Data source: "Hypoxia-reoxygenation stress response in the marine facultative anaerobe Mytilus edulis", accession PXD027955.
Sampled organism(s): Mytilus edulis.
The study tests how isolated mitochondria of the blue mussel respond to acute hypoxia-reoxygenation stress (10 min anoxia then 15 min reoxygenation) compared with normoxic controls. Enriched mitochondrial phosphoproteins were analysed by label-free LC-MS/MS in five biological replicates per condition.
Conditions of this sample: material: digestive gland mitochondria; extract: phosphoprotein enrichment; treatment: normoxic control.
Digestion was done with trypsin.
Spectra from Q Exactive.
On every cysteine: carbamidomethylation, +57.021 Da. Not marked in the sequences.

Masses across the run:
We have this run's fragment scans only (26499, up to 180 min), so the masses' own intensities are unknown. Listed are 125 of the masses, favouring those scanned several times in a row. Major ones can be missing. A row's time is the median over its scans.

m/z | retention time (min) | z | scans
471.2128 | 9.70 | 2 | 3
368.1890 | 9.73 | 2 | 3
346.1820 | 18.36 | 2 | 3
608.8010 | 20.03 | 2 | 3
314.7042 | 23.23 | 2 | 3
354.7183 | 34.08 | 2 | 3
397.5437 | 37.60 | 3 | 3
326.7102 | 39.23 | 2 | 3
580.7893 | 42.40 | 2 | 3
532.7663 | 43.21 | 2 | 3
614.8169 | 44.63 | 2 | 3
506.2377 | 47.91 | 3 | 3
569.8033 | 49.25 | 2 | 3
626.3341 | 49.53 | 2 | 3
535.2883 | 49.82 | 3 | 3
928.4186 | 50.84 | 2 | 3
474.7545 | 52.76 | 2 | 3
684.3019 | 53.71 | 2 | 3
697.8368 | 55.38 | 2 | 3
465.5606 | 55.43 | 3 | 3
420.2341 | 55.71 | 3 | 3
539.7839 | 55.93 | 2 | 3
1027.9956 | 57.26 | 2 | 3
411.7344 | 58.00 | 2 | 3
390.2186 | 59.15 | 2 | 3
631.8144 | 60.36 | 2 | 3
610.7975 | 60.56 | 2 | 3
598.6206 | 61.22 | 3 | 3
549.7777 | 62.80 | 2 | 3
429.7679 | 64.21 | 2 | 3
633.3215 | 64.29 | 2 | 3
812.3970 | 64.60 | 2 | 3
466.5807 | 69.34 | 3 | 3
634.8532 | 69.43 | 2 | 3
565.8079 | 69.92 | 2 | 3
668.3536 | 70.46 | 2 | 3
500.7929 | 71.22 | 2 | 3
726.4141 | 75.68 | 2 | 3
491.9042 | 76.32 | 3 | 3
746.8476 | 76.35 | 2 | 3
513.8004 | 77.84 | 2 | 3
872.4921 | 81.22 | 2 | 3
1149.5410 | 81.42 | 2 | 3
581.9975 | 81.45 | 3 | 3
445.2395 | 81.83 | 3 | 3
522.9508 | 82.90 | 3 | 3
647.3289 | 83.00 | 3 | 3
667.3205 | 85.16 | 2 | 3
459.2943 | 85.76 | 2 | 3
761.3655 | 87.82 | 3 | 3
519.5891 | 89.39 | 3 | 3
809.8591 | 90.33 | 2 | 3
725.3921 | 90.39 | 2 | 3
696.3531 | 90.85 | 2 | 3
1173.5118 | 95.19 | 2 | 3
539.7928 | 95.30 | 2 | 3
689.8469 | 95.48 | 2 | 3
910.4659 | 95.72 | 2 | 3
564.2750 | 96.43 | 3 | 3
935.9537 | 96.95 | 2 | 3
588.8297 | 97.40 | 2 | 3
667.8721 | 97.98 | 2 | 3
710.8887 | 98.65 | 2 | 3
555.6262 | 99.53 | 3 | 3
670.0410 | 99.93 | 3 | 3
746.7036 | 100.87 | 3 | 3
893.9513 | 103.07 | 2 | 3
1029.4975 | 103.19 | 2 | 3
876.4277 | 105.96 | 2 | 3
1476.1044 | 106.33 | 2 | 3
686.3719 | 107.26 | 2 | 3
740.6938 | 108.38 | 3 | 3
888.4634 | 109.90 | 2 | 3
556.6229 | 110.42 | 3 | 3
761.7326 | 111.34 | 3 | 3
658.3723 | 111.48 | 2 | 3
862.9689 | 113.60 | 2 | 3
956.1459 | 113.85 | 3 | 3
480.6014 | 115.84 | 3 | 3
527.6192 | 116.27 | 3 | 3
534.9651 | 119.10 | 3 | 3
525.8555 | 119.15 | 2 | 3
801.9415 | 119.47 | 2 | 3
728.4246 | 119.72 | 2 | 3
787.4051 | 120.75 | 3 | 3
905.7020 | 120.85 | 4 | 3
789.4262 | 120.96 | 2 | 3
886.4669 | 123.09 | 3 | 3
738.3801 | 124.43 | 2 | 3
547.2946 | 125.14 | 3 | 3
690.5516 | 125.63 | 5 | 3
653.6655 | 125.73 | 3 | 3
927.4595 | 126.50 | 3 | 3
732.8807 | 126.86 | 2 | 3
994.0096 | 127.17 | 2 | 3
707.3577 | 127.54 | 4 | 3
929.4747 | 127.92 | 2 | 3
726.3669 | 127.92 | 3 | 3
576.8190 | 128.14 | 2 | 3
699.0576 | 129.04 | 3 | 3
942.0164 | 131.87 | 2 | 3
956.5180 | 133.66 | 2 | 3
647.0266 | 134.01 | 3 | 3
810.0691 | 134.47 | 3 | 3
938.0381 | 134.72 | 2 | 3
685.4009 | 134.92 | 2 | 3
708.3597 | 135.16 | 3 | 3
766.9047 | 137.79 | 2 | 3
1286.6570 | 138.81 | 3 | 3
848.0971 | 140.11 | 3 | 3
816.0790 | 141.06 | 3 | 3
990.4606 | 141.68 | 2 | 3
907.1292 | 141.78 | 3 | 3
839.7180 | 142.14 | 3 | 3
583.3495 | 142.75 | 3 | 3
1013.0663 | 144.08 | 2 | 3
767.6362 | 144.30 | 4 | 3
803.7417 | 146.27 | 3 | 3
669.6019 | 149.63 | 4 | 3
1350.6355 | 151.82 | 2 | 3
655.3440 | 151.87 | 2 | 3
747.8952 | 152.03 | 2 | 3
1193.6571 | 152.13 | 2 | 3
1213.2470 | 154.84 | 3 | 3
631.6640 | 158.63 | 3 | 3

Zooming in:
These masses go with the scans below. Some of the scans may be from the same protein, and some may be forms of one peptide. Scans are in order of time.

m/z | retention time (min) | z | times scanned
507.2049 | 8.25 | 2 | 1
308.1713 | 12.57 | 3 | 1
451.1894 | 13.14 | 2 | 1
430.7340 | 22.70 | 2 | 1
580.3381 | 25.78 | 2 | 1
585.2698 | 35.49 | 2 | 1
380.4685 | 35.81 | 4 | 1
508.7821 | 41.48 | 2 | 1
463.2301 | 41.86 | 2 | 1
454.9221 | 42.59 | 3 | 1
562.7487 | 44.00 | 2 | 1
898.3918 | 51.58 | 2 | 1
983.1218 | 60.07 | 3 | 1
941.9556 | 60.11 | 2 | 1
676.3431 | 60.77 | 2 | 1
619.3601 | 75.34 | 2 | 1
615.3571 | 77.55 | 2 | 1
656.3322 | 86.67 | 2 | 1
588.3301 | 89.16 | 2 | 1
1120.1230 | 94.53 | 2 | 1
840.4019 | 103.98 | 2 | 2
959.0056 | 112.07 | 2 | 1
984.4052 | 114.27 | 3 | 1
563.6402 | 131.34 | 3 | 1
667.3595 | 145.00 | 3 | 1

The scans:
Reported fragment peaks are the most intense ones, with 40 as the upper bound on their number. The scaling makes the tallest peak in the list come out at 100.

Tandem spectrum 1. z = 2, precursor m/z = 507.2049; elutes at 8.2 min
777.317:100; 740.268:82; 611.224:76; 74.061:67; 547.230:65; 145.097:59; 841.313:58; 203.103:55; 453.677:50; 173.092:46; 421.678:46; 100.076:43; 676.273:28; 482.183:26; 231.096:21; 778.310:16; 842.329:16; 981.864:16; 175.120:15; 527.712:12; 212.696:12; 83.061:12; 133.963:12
Ions assigned: {"175.120": "y1", "482.183": "y3", "611.224": "y4", "740.268": "y5", "841.313": "y6", "173.092": "b2", "547.230": "y4-64", "676.273": "y5-64", "777.317": "y6-64", "145.097": "a2", "74.061": "imm T"}
Top hit: ATTEEM[+15.9949]CR, 99%

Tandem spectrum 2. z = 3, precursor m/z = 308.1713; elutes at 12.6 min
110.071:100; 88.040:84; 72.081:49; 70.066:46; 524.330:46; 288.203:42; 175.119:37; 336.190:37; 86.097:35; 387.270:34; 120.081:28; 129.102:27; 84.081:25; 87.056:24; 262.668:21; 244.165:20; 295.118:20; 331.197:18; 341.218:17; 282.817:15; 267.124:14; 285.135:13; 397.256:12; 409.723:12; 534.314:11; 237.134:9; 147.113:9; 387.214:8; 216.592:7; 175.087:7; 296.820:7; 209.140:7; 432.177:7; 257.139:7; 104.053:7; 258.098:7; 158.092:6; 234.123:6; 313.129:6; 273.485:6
Ions assigned: {"175.119": "y1", "288.203": "y2", "387.270": "y3", "524.330": "y4", "262.668": "y4^2+", "331.197": "y5^2+", "158.092": "y1-17", "87.056": "a1", "234.123": "a2", "209.140": "int. HV-28", "237.134": "int. HV", "257.139": "int. FH-28", "285.135": "int. FH", "72.081": "imm V", "86.097": "imm L/I", "110.071": "imm H", "120.081": "imm F"}
Top hit: NFHHVLR, 99%

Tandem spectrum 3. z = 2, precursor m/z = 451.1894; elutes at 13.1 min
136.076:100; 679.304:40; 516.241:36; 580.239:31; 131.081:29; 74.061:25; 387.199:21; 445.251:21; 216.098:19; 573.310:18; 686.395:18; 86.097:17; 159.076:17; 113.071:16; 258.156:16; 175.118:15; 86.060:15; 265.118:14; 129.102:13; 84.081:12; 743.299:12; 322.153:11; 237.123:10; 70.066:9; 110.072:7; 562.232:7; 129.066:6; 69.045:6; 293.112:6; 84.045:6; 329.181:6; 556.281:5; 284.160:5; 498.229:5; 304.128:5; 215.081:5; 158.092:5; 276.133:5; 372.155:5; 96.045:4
Ions assigned: {"175.118": "y1", "322.153": "y2", "580.239": "y4", "743.299": "y5", "372.155": "y5^2+", "159.076": "b2", "158.092": "y1-17", "258.156": "y2-64", "387.199": "y3-64", "516.241": "y4-64", "562.232": "y4-18", "679.304": "y5-64", "304.128": "b3-18", "131.081": "a2", "74.061": "imm T", "84.045": "imm E-18", "136.076": "imm Y"}
Top hit: GTYEEM[+15.9949]R, 98%
Another precursor seems to contribute: TNLQAQAR/2 at m/z 451.25, with b2 216.098, b3 329.181, y4 445.251, y5 573.310, y6 686.395

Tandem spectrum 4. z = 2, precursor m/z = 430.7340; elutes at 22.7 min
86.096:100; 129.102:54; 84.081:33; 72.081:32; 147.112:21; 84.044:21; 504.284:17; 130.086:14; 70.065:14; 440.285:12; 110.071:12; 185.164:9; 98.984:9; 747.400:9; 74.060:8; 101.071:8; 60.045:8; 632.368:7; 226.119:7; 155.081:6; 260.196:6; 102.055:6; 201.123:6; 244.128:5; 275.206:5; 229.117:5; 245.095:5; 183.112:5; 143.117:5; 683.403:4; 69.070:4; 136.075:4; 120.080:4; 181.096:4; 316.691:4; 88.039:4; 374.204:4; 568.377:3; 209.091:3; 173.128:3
Ions assigned: no ion series assigned
Top hit: no reliable match

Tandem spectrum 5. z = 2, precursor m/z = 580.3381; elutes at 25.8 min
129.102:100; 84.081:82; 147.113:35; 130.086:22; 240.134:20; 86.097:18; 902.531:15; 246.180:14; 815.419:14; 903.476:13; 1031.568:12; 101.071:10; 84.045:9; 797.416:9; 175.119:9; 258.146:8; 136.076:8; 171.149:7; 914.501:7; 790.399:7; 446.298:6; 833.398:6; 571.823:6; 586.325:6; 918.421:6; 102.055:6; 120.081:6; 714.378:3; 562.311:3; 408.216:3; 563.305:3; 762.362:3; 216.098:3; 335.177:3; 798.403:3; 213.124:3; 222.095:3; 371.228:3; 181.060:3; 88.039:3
Ions assigned: {"147.113": "y1", "246.180": "y2", "446.298": "y4", "902.531": "y8", "1031.568": "y9", "258.146": "b2", "586.325": "b5", "714.378": "b6", "815.419": "b7", "408.216": "b7^2+", "914.501": "b8", "129.102": "y1-18", "130.086": "y1-17", "240.134": "b2-18", "797.416": "b7-18", "798.403": "b7-17", "571.823": "precursor-17^2+", "216.098": "int. NT", "84.045": "imm E-18", "84.081": "imm K-17", "86.097": "imm L/I", "101.071": "imm Q", "102.055": "imm E"}
Top hit: KENTLQTVVK, 99%

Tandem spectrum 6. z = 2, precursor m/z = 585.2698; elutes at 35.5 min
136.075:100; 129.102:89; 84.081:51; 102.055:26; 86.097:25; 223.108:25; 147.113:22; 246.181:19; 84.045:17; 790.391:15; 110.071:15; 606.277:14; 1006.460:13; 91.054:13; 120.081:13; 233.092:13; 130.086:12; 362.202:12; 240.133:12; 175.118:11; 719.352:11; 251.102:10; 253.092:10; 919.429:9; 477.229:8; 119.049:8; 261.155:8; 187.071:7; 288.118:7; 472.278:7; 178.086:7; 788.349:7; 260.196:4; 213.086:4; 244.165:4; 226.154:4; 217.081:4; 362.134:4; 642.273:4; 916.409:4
Ions assigned: {"147.113": "y1", "261.155": "y2", "362.202": "y3", "477.229": "y4", "606.277": "y5", "719.352": "y6", "790.391": "y7", "919.429": "y8", "1006.460": "y9", "251.102": "b2", "129.102": "y1-18", "130.086": "y1-17", "233.092": "b2-18", "362.134": "b3-18", "223.108": "a2", "217.081": "int. SE", "288.118": "int. SEA", "84.045": "imm E-18", "84.081": "imm K-17", "86.097": "imm L/I", "102.055": "imm E", "136.075": "imm Y"}
Top hit: YSEALEDTNK, 99%

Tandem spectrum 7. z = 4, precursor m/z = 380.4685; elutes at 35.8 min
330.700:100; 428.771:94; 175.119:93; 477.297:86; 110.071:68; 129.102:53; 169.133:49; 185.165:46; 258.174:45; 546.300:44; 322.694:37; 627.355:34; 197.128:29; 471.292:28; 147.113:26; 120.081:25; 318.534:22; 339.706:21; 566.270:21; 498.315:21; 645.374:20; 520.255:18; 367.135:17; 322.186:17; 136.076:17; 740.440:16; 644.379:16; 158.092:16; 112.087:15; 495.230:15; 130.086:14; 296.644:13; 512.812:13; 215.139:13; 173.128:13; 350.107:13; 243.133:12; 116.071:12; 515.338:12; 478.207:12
Ions assigned: {"175.119": "y1", "515.338": "y4", "258.174": "y4^2+", "644.379": "y5", "322.694": "y5^2+", "428.771": "y7^2+", "477.297": "y8^2+", "318.534": "y8^3+", "512.812": "y9^2+", "367.135": "b3", "495.230": "b4", "566.270": "b5", "158.092": "y1-17", "498.315": "y4-17", "627.355": "y5-17", "740.440": "y6-17", "350.107": "b3-17", "478.207": "b4-17", "169.133": "int. PV-28", "197.128": "int. PV", "215.139": "int. IE-28", "243.133": "int. IE", "110.071": "imm H", "112.087": "imm R-17"}
Top hit: DNHKAPVIEALRR, 99%

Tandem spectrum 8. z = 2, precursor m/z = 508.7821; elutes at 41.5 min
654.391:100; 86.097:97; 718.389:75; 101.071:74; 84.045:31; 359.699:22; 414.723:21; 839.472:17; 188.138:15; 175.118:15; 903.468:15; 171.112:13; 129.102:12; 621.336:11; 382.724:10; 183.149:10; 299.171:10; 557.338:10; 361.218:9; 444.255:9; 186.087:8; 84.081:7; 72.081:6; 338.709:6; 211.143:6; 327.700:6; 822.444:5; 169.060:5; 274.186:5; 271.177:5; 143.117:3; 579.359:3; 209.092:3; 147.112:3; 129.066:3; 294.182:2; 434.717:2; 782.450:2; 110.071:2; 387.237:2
Ions assigned: {"175.118": "y1", "274.186": "y2", "361.218": "y3", "621.336": "y5", "718.389": "y6", "359.699": "y6^2+", "903.468": "y8", "171.112": "b2", "299.171": "b3", "444.255": "y4-64", "557.338": "y5-64", "654.391": "y6-64", "327.700": "y6-64^2+", "782.450": "y7-64", "414.723": "y7-18^2+", "839.472": "y8-64", "143.117": "a2", "271.177": "a3", "183.149": "int. PL-28", "186.087": "int. GQ", "211.143": "int. PL", "72.081": "imm V", "84.045": "imm Q-17", "86.097": "imm L/I", "101.071": "imm Q"}
Top hit: IGQPLM[+15.9949]SVR, 99%

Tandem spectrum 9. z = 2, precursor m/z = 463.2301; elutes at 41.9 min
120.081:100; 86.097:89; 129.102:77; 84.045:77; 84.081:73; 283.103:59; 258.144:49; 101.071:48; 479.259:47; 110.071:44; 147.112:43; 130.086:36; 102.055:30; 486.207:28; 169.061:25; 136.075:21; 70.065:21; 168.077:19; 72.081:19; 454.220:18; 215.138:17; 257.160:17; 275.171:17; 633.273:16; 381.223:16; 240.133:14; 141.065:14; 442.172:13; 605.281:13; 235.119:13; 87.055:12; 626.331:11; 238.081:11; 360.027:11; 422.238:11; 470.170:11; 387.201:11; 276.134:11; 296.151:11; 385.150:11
Ions assigned: {"147.112": "y1", "275.171": "y2", "422.238": "y3", "479.259": "y4", "240.133": "y4^2+", "626.331": "y5", "129.102": "y1-18", "130.086": "y1-17", "257.160": "y2-18", "258.144": "y2-17", "168.077": "b2-18", "169.061": "b2-17", "283.103": "b3-17", "486.207": "b5-18", "633.273": "b6-18", "101.071": "a1", "454.220": "precursor-18^2+", "276.134": "int. FQ", "84.045": "imm Q-17", "84.081": "imm K-17", "87.055": "imm N", "120.081": "imm F"}
Top hit: QGNFGFQK, 99%

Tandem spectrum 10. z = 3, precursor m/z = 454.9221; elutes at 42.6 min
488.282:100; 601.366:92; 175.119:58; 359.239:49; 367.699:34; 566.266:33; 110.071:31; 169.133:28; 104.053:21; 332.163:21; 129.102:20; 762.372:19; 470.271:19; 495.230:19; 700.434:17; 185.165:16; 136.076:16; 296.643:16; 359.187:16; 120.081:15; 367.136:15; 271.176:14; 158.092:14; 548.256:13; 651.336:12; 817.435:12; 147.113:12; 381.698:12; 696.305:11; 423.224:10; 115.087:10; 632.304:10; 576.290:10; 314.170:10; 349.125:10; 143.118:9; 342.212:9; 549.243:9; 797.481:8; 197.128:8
Relative to scan 7, the neutral mass is about 156.10 Da lighter. Shared peaks include that scan's b3, b4, b5 and y1. Shifted by that mass: that scan's y4 to 359.239 (y3 here), y5 to 488.282 (y4 here).
Ions assigned: {"175.119": "y1", "359.239": "y3", "488.282": "y4", "601.366": "y5", "700.434": "y6", "797.481": "y7", "367.136": "b3", "495.230": "b4", "566.266": "b5", "332.163": "b6^2+", "381.698": "b7^2+", "158.092": "y1-17", "271.176": "y2-17", "342.212": "y3-17", "470.271": "y4-18", "349.125": "b3-18", "548.256": "b5-18", "549.243": "b5-17", "169.133": "int. PV-28", "197.128": "int. PV", "314.170": "int. IEA", "110.071": "imm H"}
Top hit: DNHKAPVIEALR, 99%

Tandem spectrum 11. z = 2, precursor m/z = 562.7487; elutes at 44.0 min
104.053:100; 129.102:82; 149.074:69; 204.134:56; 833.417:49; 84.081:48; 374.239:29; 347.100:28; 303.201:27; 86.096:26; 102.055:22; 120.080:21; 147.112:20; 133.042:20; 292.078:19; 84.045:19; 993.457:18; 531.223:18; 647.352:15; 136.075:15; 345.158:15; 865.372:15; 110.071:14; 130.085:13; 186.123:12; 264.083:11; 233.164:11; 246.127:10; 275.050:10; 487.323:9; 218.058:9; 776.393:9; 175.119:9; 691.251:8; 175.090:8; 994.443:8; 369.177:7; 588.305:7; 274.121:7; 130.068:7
Ions assigned: {"147.112": "y1", "204.134": "y2", "303.201": "y3", "374.239": "y4", "487.323": "y5", "647.352": "y6", "776.393": "y7", "833.417": "y8", "292.078": "b2", "129.102": "y1-18", "130.085": "y1-17", "186.123": "y2-18", "264.083": "a2", "218.058": "int. CG", "246.127": "int. CI-28", "274.121": "int. CI", "345.158": "int. CIA", "347.100": "int. CGE", "84.045": "imm E-18", "84.081": "imm K-17", "86.096": "imm L/I", "102.055": "imm E", "104.053": "imm M", "133.042": "imm C(cam)"}
Top hit: MCGECIAVGK, 99%

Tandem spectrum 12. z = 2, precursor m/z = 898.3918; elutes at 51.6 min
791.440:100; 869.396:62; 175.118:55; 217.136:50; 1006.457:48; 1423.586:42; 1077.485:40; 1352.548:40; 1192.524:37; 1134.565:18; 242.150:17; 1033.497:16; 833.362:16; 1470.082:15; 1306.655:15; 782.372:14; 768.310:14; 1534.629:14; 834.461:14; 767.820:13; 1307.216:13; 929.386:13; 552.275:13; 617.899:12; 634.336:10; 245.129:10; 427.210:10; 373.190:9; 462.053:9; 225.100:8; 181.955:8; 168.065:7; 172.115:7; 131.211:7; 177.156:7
Ions assigned: {"175.118": "y1", "552.275": "y4", "782.372": "y6", "869.396": "y7", "1006.457": "y8", "1077.485": "y9", "1192.524": "y10", "1352.548": "y11", "1423.586": "y12", "245.129": "b2", "373.190": "b3", "1534.629": "y13-17", "767.820": "y13-17^2+", "217.136": "a2", "242.150": "int. LQ"}
Top hit: MLQACDAHSTEYVDR, 99%

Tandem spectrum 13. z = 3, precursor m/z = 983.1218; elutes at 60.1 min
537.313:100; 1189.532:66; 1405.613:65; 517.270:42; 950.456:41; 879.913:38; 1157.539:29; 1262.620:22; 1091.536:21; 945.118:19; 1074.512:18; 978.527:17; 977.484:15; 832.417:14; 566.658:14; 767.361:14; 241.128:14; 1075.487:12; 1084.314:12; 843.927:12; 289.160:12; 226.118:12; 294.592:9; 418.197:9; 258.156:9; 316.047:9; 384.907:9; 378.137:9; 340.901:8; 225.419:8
Ions assigned: {"289.160": "y2", "418.197": "y3", "517.270": "y4", "832.417": "y7", "1074.512": "y9", "1405.613": "y12", "767.361": "y13^2+", "258.156": "b2", "1075.487": "b9", "1189.532": "b10", "879.913": "b15^2+", "241.128": "b2-17", "537.313": "b5-98", "1091.536": "b10-98", "950.456": "precursor-98^3+", "226.118": "int. PQ"}
Top hit: TRPVT[+79.9663]PEVDNPQKSEDQNSLDVENR, 95%

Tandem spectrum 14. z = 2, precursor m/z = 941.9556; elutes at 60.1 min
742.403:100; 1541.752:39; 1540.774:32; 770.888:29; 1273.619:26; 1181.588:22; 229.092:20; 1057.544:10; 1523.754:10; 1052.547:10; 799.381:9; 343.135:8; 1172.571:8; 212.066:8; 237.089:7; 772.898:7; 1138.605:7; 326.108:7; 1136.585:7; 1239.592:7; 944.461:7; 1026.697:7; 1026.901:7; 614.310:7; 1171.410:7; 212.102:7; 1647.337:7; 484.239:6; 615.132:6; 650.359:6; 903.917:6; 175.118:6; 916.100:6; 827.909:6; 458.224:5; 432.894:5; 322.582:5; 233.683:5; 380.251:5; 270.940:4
Ions assigned: {"742.403": "y6", "944.461": "y8", "1057.544": "y9", "1172.571": "y10", "1273.619": "y11", "1540.774": "y14", "770.888": "y14^2+", "827.909": "y15^2+", "229.092": "b2", "343.135": "b3", "1523.754": "y14-17", "212.066": "b2-17", "326.108": "b3-17", "212.102": "int. NP", "484.239": "int. PGITD"}
Top hit: NNNPGITDLSDPNRPMK, 90%

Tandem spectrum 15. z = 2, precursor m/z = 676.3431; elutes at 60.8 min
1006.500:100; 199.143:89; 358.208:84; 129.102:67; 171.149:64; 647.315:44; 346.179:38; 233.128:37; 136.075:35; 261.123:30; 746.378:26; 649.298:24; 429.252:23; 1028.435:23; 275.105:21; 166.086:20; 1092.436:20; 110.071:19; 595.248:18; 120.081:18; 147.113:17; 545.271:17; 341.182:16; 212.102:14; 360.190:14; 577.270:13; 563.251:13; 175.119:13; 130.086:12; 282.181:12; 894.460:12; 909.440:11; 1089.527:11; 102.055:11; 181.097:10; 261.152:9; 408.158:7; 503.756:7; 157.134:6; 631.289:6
Ions assigned: {"147.113": "y1", "261.152": "y2", "358.208": "y3", "647.315": "y6", "746.378": "y7", "909.440": "y8", "1006.500": "y9", "503.756": "y9^2+", "577.270": "y10^2+", "199.143": "b2", "346.179": "b3", "129.102": "y1-18", "130.086": "y1-17", "341.182": "y3-17", "545.271": "y10-64^2+", "282.181": "b3-64", "171.149": "a2", "212.102": "int. PN", "233.128": "int. PY-28", "261.123": "int. PY", "360.190": "int. PYV", "408.158": "int. M[+15.9949]PY", "649.298": "int. PYVSMA", "136.075": "imm Y"}
Top hit: VVM[+15.9949]PYVSMAPNK, 99%

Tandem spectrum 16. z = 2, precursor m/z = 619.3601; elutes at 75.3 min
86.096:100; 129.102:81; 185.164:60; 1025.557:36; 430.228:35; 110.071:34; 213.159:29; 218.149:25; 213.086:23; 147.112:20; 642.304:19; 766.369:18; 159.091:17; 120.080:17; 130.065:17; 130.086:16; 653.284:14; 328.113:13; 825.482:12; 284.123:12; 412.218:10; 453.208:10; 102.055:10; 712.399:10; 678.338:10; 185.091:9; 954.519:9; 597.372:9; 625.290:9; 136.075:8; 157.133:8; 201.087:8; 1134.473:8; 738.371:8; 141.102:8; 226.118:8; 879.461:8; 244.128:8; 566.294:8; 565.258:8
Ions assigned: {"147.112": "y1", "597.372": "y5", "712.399": "y6", "825.482": "y7", "954.519": "y8", "1025.557": "y9", "213.159": "b2", "129.102": "y1-18", "130.086": "y1-17", "185.164": "a2", "201.087": "int. AE", "453.208": "int. LDSH", "86.096": "imm L/I", "102.055": "imm E", "110.071": "imm H"}
Top hit: LVAELDSHILK, 99%

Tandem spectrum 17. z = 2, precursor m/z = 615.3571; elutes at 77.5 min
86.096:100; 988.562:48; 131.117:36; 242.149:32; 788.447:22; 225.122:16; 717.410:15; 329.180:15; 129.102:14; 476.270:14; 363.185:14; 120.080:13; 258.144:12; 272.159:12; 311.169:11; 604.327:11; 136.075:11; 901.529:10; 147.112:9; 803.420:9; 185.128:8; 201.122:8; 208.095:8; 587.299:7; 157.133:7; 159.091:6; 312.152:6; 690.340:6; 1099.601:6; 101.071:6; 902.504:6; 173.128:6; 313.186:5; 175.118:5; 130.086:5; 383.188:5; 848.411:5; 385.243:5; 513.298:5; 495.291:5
Ions assigned: {"147.112": "y1", "363.185": "y3", "476.270": "y4", "604.327": "y5", "717.410": "y6", "788.447": "y7", "901.529": "y8", "988.562": "y9", "242.149": "b2", "329.180": "b3", "513.298": "b5", "129.102": "y1-18", "130.086": "y1-17", "258.144": "y2-18", "587.299": "y5-17", "1099.601": "y10-17", "225.122": "b2-17", "311.169": "b3-18", "312.152": "b3-17", "495.291": "b5-18", "157.133": "int. LA-28", "173.128": "int. SL-28", "185.128": "int. LA", "201.122": "int. SL", "272.159": "int. SLA", "313.186": "int. ALQ", "385.243": "int. SLAL", "86.096": "imm L/I", "101.071": "imm Q"}
Top hit: LQSLALQLSEK, 99%

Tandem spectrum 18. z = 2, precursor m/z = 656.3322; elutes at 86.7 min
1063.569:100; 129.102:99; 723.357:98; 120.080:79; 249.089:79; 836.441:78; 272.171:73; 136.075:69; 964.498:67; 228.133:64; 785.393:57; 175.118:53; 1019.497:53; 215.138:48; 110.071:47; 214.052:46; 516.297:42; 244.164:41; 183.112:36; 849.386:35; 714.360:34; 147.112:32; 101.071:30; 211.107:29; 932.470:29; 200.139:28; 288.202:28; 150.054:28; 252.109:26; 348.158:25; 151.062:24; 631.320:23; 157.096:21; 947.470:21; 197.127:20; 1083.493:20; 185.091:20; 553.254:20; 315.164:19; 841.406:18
Ions assigned: {"175.118": "y1", "553.254": "y4", "723.357": "y6", "836.441": "y7", "964.498": "y8", "1063.569": "y9", "249.089": "b2", "348.158": "b3", "947.470": "y8-17", "185.091": "b2-64", "101.071": "imm Q", "120.080": "imm F"}
Top hit: TM[+15.9949]VQLGLCAFR, 99%
Another precursor seems to contribute: LNSFAM[+15.9949]DMIPR/2 at m/z 655.81, with b2 228.133, y2 272.171, b3 315.164, y4 516.297, y5 631.320, y9 1083.493

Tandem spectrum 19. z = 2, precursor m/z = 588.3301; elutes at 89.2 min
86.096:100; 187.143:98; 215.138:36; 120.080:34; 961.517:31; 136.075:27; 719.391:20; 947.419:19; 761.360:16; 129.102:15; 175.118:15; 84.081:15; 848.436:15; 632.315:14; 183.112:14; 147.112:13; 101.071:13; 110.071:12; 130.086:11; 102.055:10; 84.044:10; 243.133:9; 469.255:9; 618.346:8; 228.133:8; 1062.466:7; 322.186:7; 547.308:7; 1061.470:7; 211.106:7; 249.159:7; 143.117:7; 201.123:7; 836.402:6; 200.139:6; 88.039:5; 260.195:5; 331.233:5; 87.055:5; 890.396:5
Ions assigned: {"147.112": "y1", "260.195": "y2", "331.233": "y3", "547.308": "y5", "618.346": "y6", "719.391": "y7", "848.436": "y8", "961.517": "y9", "215.138": "b2", "129.102": "y1-18", "130.086": "y1-17", "187.143": "a2", "243.133": "int. LE", "84.044": "imm E-18", "84.081": "imm K-17", "86.096": "imm L/I", "88.039": "imm D", "102.055": "imm E"}
Top hit: TILETATDAIK, 99%

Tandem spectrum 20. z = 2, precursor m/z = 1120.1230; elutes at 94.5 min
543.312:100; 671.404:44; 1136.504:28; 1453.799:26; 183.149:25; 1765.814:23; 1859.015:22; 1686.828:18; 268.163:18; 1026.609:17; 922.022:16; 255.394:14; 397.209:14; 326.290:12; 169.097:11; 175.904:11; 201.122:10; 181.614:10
Ions assigned: {"543.312": "y5", "671.404": "y6", "1026.609": "y9", "268.163": "b3", "169.097": "int. PA", "201.122": "int. SL", "397.209": "int. PALD"}
Top hit: LGPIFEQSLVQQQVKPALDK at M+1, 20%; LGPIFEQSLVQ[+0.9840]QQVKPALDK, 15%; LGPIFEQ[+0.9840]SLVQQQVKPALDK, 15%; anything else, 50%

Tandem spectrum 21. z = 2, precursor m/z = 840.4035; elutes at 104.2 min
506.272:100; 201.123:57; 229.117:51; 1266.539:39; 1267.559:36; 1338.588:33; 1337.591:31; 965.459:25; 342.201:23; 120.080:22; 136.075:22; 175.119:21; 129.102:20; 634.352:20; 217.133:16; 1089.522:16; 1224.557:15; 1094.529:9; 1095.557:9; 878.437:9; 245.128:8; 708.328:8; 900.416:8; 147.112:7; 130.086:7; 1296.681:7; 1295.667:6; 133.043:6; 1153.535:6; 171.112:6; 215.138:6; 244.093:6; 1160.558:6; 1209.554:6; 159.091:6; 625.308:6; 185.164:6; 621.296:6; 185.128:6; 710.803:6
Ions assigned: no ion series assigned
Top hit: unknown

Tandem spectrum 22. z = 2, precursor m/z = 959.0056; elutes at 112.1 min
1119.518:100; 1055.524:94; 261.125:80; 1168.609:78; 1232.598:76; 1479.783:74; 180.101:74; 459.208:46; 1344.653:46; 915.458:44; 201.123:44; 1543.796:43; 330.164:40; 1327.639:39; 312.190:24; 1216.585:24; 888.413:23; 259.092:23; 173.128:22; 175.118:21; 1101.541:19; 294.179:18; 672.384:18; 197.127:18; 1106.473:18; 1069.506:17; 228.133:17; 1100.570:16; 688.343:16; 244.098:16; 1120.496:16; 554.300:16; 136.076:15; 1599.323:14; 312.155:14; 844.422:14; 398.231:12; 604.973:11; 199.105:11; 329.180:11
Ions assigned: {"175.118": "y1", "844.422": "y8", "915.458": "y9", "1119.518": "y11", "1232.598": "y12", "1543.796": "y15", "261.125": "b2", "1055.524": "y11-64", "1168.609": "y12-64", "1479.783": "y15-64", "197.127": "b2-64", "554.300": "b5-18", "294.179": "int. LPT-18", "312.190": "int. LPT"}
Top hit: LM[+15.9949]LPTILGM[+15.9949]AGDNVANVR, 90%

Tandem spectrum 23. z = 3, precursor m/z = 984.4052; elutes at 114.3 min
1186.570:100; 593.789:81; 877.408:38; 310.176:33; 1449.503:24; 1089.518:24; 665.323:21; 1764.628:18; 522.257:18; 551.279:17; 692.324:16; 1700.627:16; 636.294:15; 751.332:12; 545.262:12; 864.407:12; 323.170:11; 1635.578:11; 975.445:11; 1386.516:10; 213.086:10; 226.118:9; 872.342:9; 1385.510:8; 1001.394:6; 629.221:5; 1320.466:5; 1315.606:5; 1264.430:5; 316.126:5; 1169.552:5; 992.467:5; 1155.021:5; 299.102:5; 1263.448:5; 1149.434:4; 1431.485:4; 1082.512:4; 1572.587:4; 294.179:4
Ions assigned: no ion series assigned
Top hit: not identified

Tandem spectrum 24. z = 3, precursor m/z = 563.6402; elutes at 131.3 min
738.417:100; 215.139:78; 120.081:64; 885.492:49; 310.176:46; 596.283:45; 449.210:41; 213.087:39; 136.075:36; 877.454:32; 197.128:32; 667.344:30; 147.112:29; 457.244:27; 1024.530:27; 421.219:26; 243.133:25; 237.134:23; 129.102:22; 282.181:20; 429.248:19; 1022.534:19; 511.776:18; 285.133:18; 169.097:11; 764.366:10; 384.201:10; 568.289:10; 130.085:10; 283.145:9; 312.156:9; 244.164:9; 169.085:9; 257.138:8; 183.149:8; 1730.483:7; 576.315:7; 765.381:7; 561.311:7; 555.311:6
Ions assigned: {"147.112": "y1", "310.176": "y2", "457.244": "y3", "738.417": "y6", "885.492": "y7", "1022.534": "y8", "511.776": "y8^2+", "561.311": "y9^2+", "667.344": "y11^2+", "243.133": "b2", "568.289": "b5", "129.102": "y1-18", "130.085": "y1-17", "215.139": "a2", "169.097": "int. PA", "213.087": "int. PD", "237.134": "int. VH", "257.138": "int. HF-28", "282.181": "int. PAI", "285.133": "int. HF", "312.156": "int. PDV", "384.201": "int. VHF", "429.248": "int. FPAI", "449.210": "int. PDVH", "596.283": "int. PDVHF", "120.081": "imm F", "136.075": "imm Y"}
Top hit: ELLPDVHFPAIFYK, 99%

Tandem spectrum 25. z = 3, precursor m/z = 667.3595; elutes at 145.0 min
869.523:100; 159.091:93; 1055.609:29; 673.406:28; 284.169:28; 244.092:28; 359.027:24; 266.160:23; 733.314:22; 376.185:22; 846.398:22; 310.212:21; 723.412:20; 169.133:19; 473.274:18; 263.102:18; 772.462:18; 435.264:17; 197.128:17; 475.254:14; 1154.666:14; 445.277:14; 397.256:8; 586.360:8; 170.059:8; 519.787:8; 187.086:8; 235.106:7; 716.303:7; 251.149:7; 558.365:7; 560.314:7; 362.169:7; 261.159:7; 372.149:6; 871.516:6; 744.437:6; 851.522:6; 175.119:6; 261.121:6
Ions assigned: {"284.169": "y2", "397.256": "y3", "560.314": "y4", "673.406": "y5", "772.462": "y6", "869.523": "y7", "435.264": "y7^2+", "1055.609": "y8", "1154.666": "y9", "244.092": "b3", "372.149": "b4", "733.314": "b7", "846.398": "b8", "266.160": "y2-18", "519.787": "y8-17^2+", "169.133": "int. PV-28", "197.128": "int. PV", "235.106": "int. DF-28", "251.149": "int. LH", "261.159": "int. FI", "263.102": "int. DF", "310.212": "int. PVL", "362.169": "int. VDF", "376.185": "int. DFI", "473.274": "int. PVLY", "475.254": "int. VDFI", "586.360": "int. PVLYL", "723.412": "int. PVLYLH", "159.091": "imm W"}
Top hit: AGDQVDFIVWPVLYLHK, 99%

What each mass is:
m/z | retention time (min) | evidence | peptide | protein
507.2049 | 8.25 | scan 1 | ATTEEM[+15.9949]CR | Eukaryotic translation initiation factor 3 subunit C (A0A8S3UG68)
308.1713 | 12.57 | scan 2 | NFHHVLR | Eukaryotic translation initiation factor 3 subunit C (A0A8S3UG68)
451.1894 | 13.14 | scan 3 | GTYEEM[+15.9949]R | RP-L10e (A0A8S3QUV2)
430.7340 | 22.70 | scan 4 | unlabelled | -
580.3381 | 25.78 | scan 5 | KENTLQTVVK | Mitochondria-eating protein (A0A8S3S2N4)
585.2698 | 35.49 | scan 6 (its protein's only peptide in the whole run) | YSEALEDTNK | SUGT1 (A0A8S3S513) (rests on one peptide)
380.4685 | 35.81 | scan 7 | DNHKAPVIEALRR | RP-L10e (A0A8S3QUV2)
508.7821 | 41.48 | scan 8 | IGQPLM[+15.9949]SVR | RP-L10e (A0A8S3QUV2)
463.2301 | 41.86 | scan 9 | QGNFGFQK | Eukaryotic translation initiation factor 3 subunit C (A0A8S3UG68)
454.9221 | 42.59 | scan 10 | DNHKAPVIEALR | RP-L10e (A0A8S3QUV2)
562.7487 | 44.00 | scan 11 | MCGECIAVGK | Integrin beta (A0A8S3SKP9)
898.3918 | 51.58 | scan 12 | MLQACDAHSTEYVDR | Eukaryotic translation initiation factor 3 subunit C (A0A8S3UG68)
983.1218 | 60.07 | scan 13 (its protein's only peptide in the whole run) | TRPVT[+79.9663]PEVDNPQKSEDQNSLDVENR | non-specific serine/threonine protein kinase (A0A8S3TA27) (rests on one peptide)
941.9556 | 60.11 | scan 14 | NNNPGITDLSDPNRPMK | Mitochondria-eating protein (A0A8S3S2N4)
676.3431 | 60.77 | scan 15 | VVM[+15.9949]PYVSMAPNK | Integrin beta (A0A8S3SKP9)
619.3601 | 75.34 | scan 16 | LVAELDSHILK | Mitochondria-eating protein (A0A8S3S2N4)
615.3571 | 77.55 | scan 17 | LQSLALQLSEK | Eukaryotic translation initiation factor 3 subunit C (A0A8S3UG68)
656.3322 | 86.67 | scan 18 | TM[+15.9949]VQLGLCAFR | Eukaryotic translation initiation factor 3 subunit C (A0A8S3UG68)
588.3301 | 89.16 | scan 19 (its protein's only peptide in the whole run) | TILETATDAIK | Choline transporter-like protein (A0A8S3VKY0) (rests on one peptide)
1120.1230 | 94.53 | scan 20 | LGPIFEQSLVQQQVKPALDK at M+1 (only a guess) | PPP2R1 (A0A8S3R522), if the peptide is right
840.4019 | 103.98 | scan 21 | unlabelled | -
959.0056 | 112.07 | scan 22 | LM[+15.9949]LPTILGM[+15.9949]AGDNVANVR | PPP2R1 (A0A8S3R522)
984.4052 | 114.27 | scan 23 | unlabelled | -
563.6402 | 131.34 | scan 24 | ELLPDVHFPAIFYK | Eukaryotic translation initiation factor 4E type 3-A,Eukaryotic translation initiation factor 4E type 3,Eukaryotic translation initiation factor 4E type 3-B (A0A8S3Q9E3)
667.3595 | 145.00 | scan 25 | AGDQVDFIVWPVLYLHK | a variant or close relative of Mitochondria-eating protein (A0A8S3S2N4)

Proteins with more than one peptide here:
- Scans 1, 2, 9, 12, 17 and 18: 6 peptides of Eukaryotic translation initiation factor 3 subunit C (MEDL_54866, A0A8S3UG68). These scans cover residues 433-447, 469-476, 571-581, 672-678, 811-821 and 837-844 of its 914 residues.
- Scans 3, 7, 8 and 10: 4 peptides of RP-L10e (MEDL_14295, A0A8S3QUV2). These scans cover residues 131-139, 142-154 and 179-185 of its 213 residues.
- Scans 5, 14, 16 and 25: 4 peptides of Mitochondria-eating protein (MEDL_28628, A0A8S3S2N4) or of its close relatives.
- Scans 11 and 15: 2 peptides of Integrin beta (MEDL_31186, A0A8S3SKP9). These scans cover residues 67-76 and 212-223 of its 232 residues.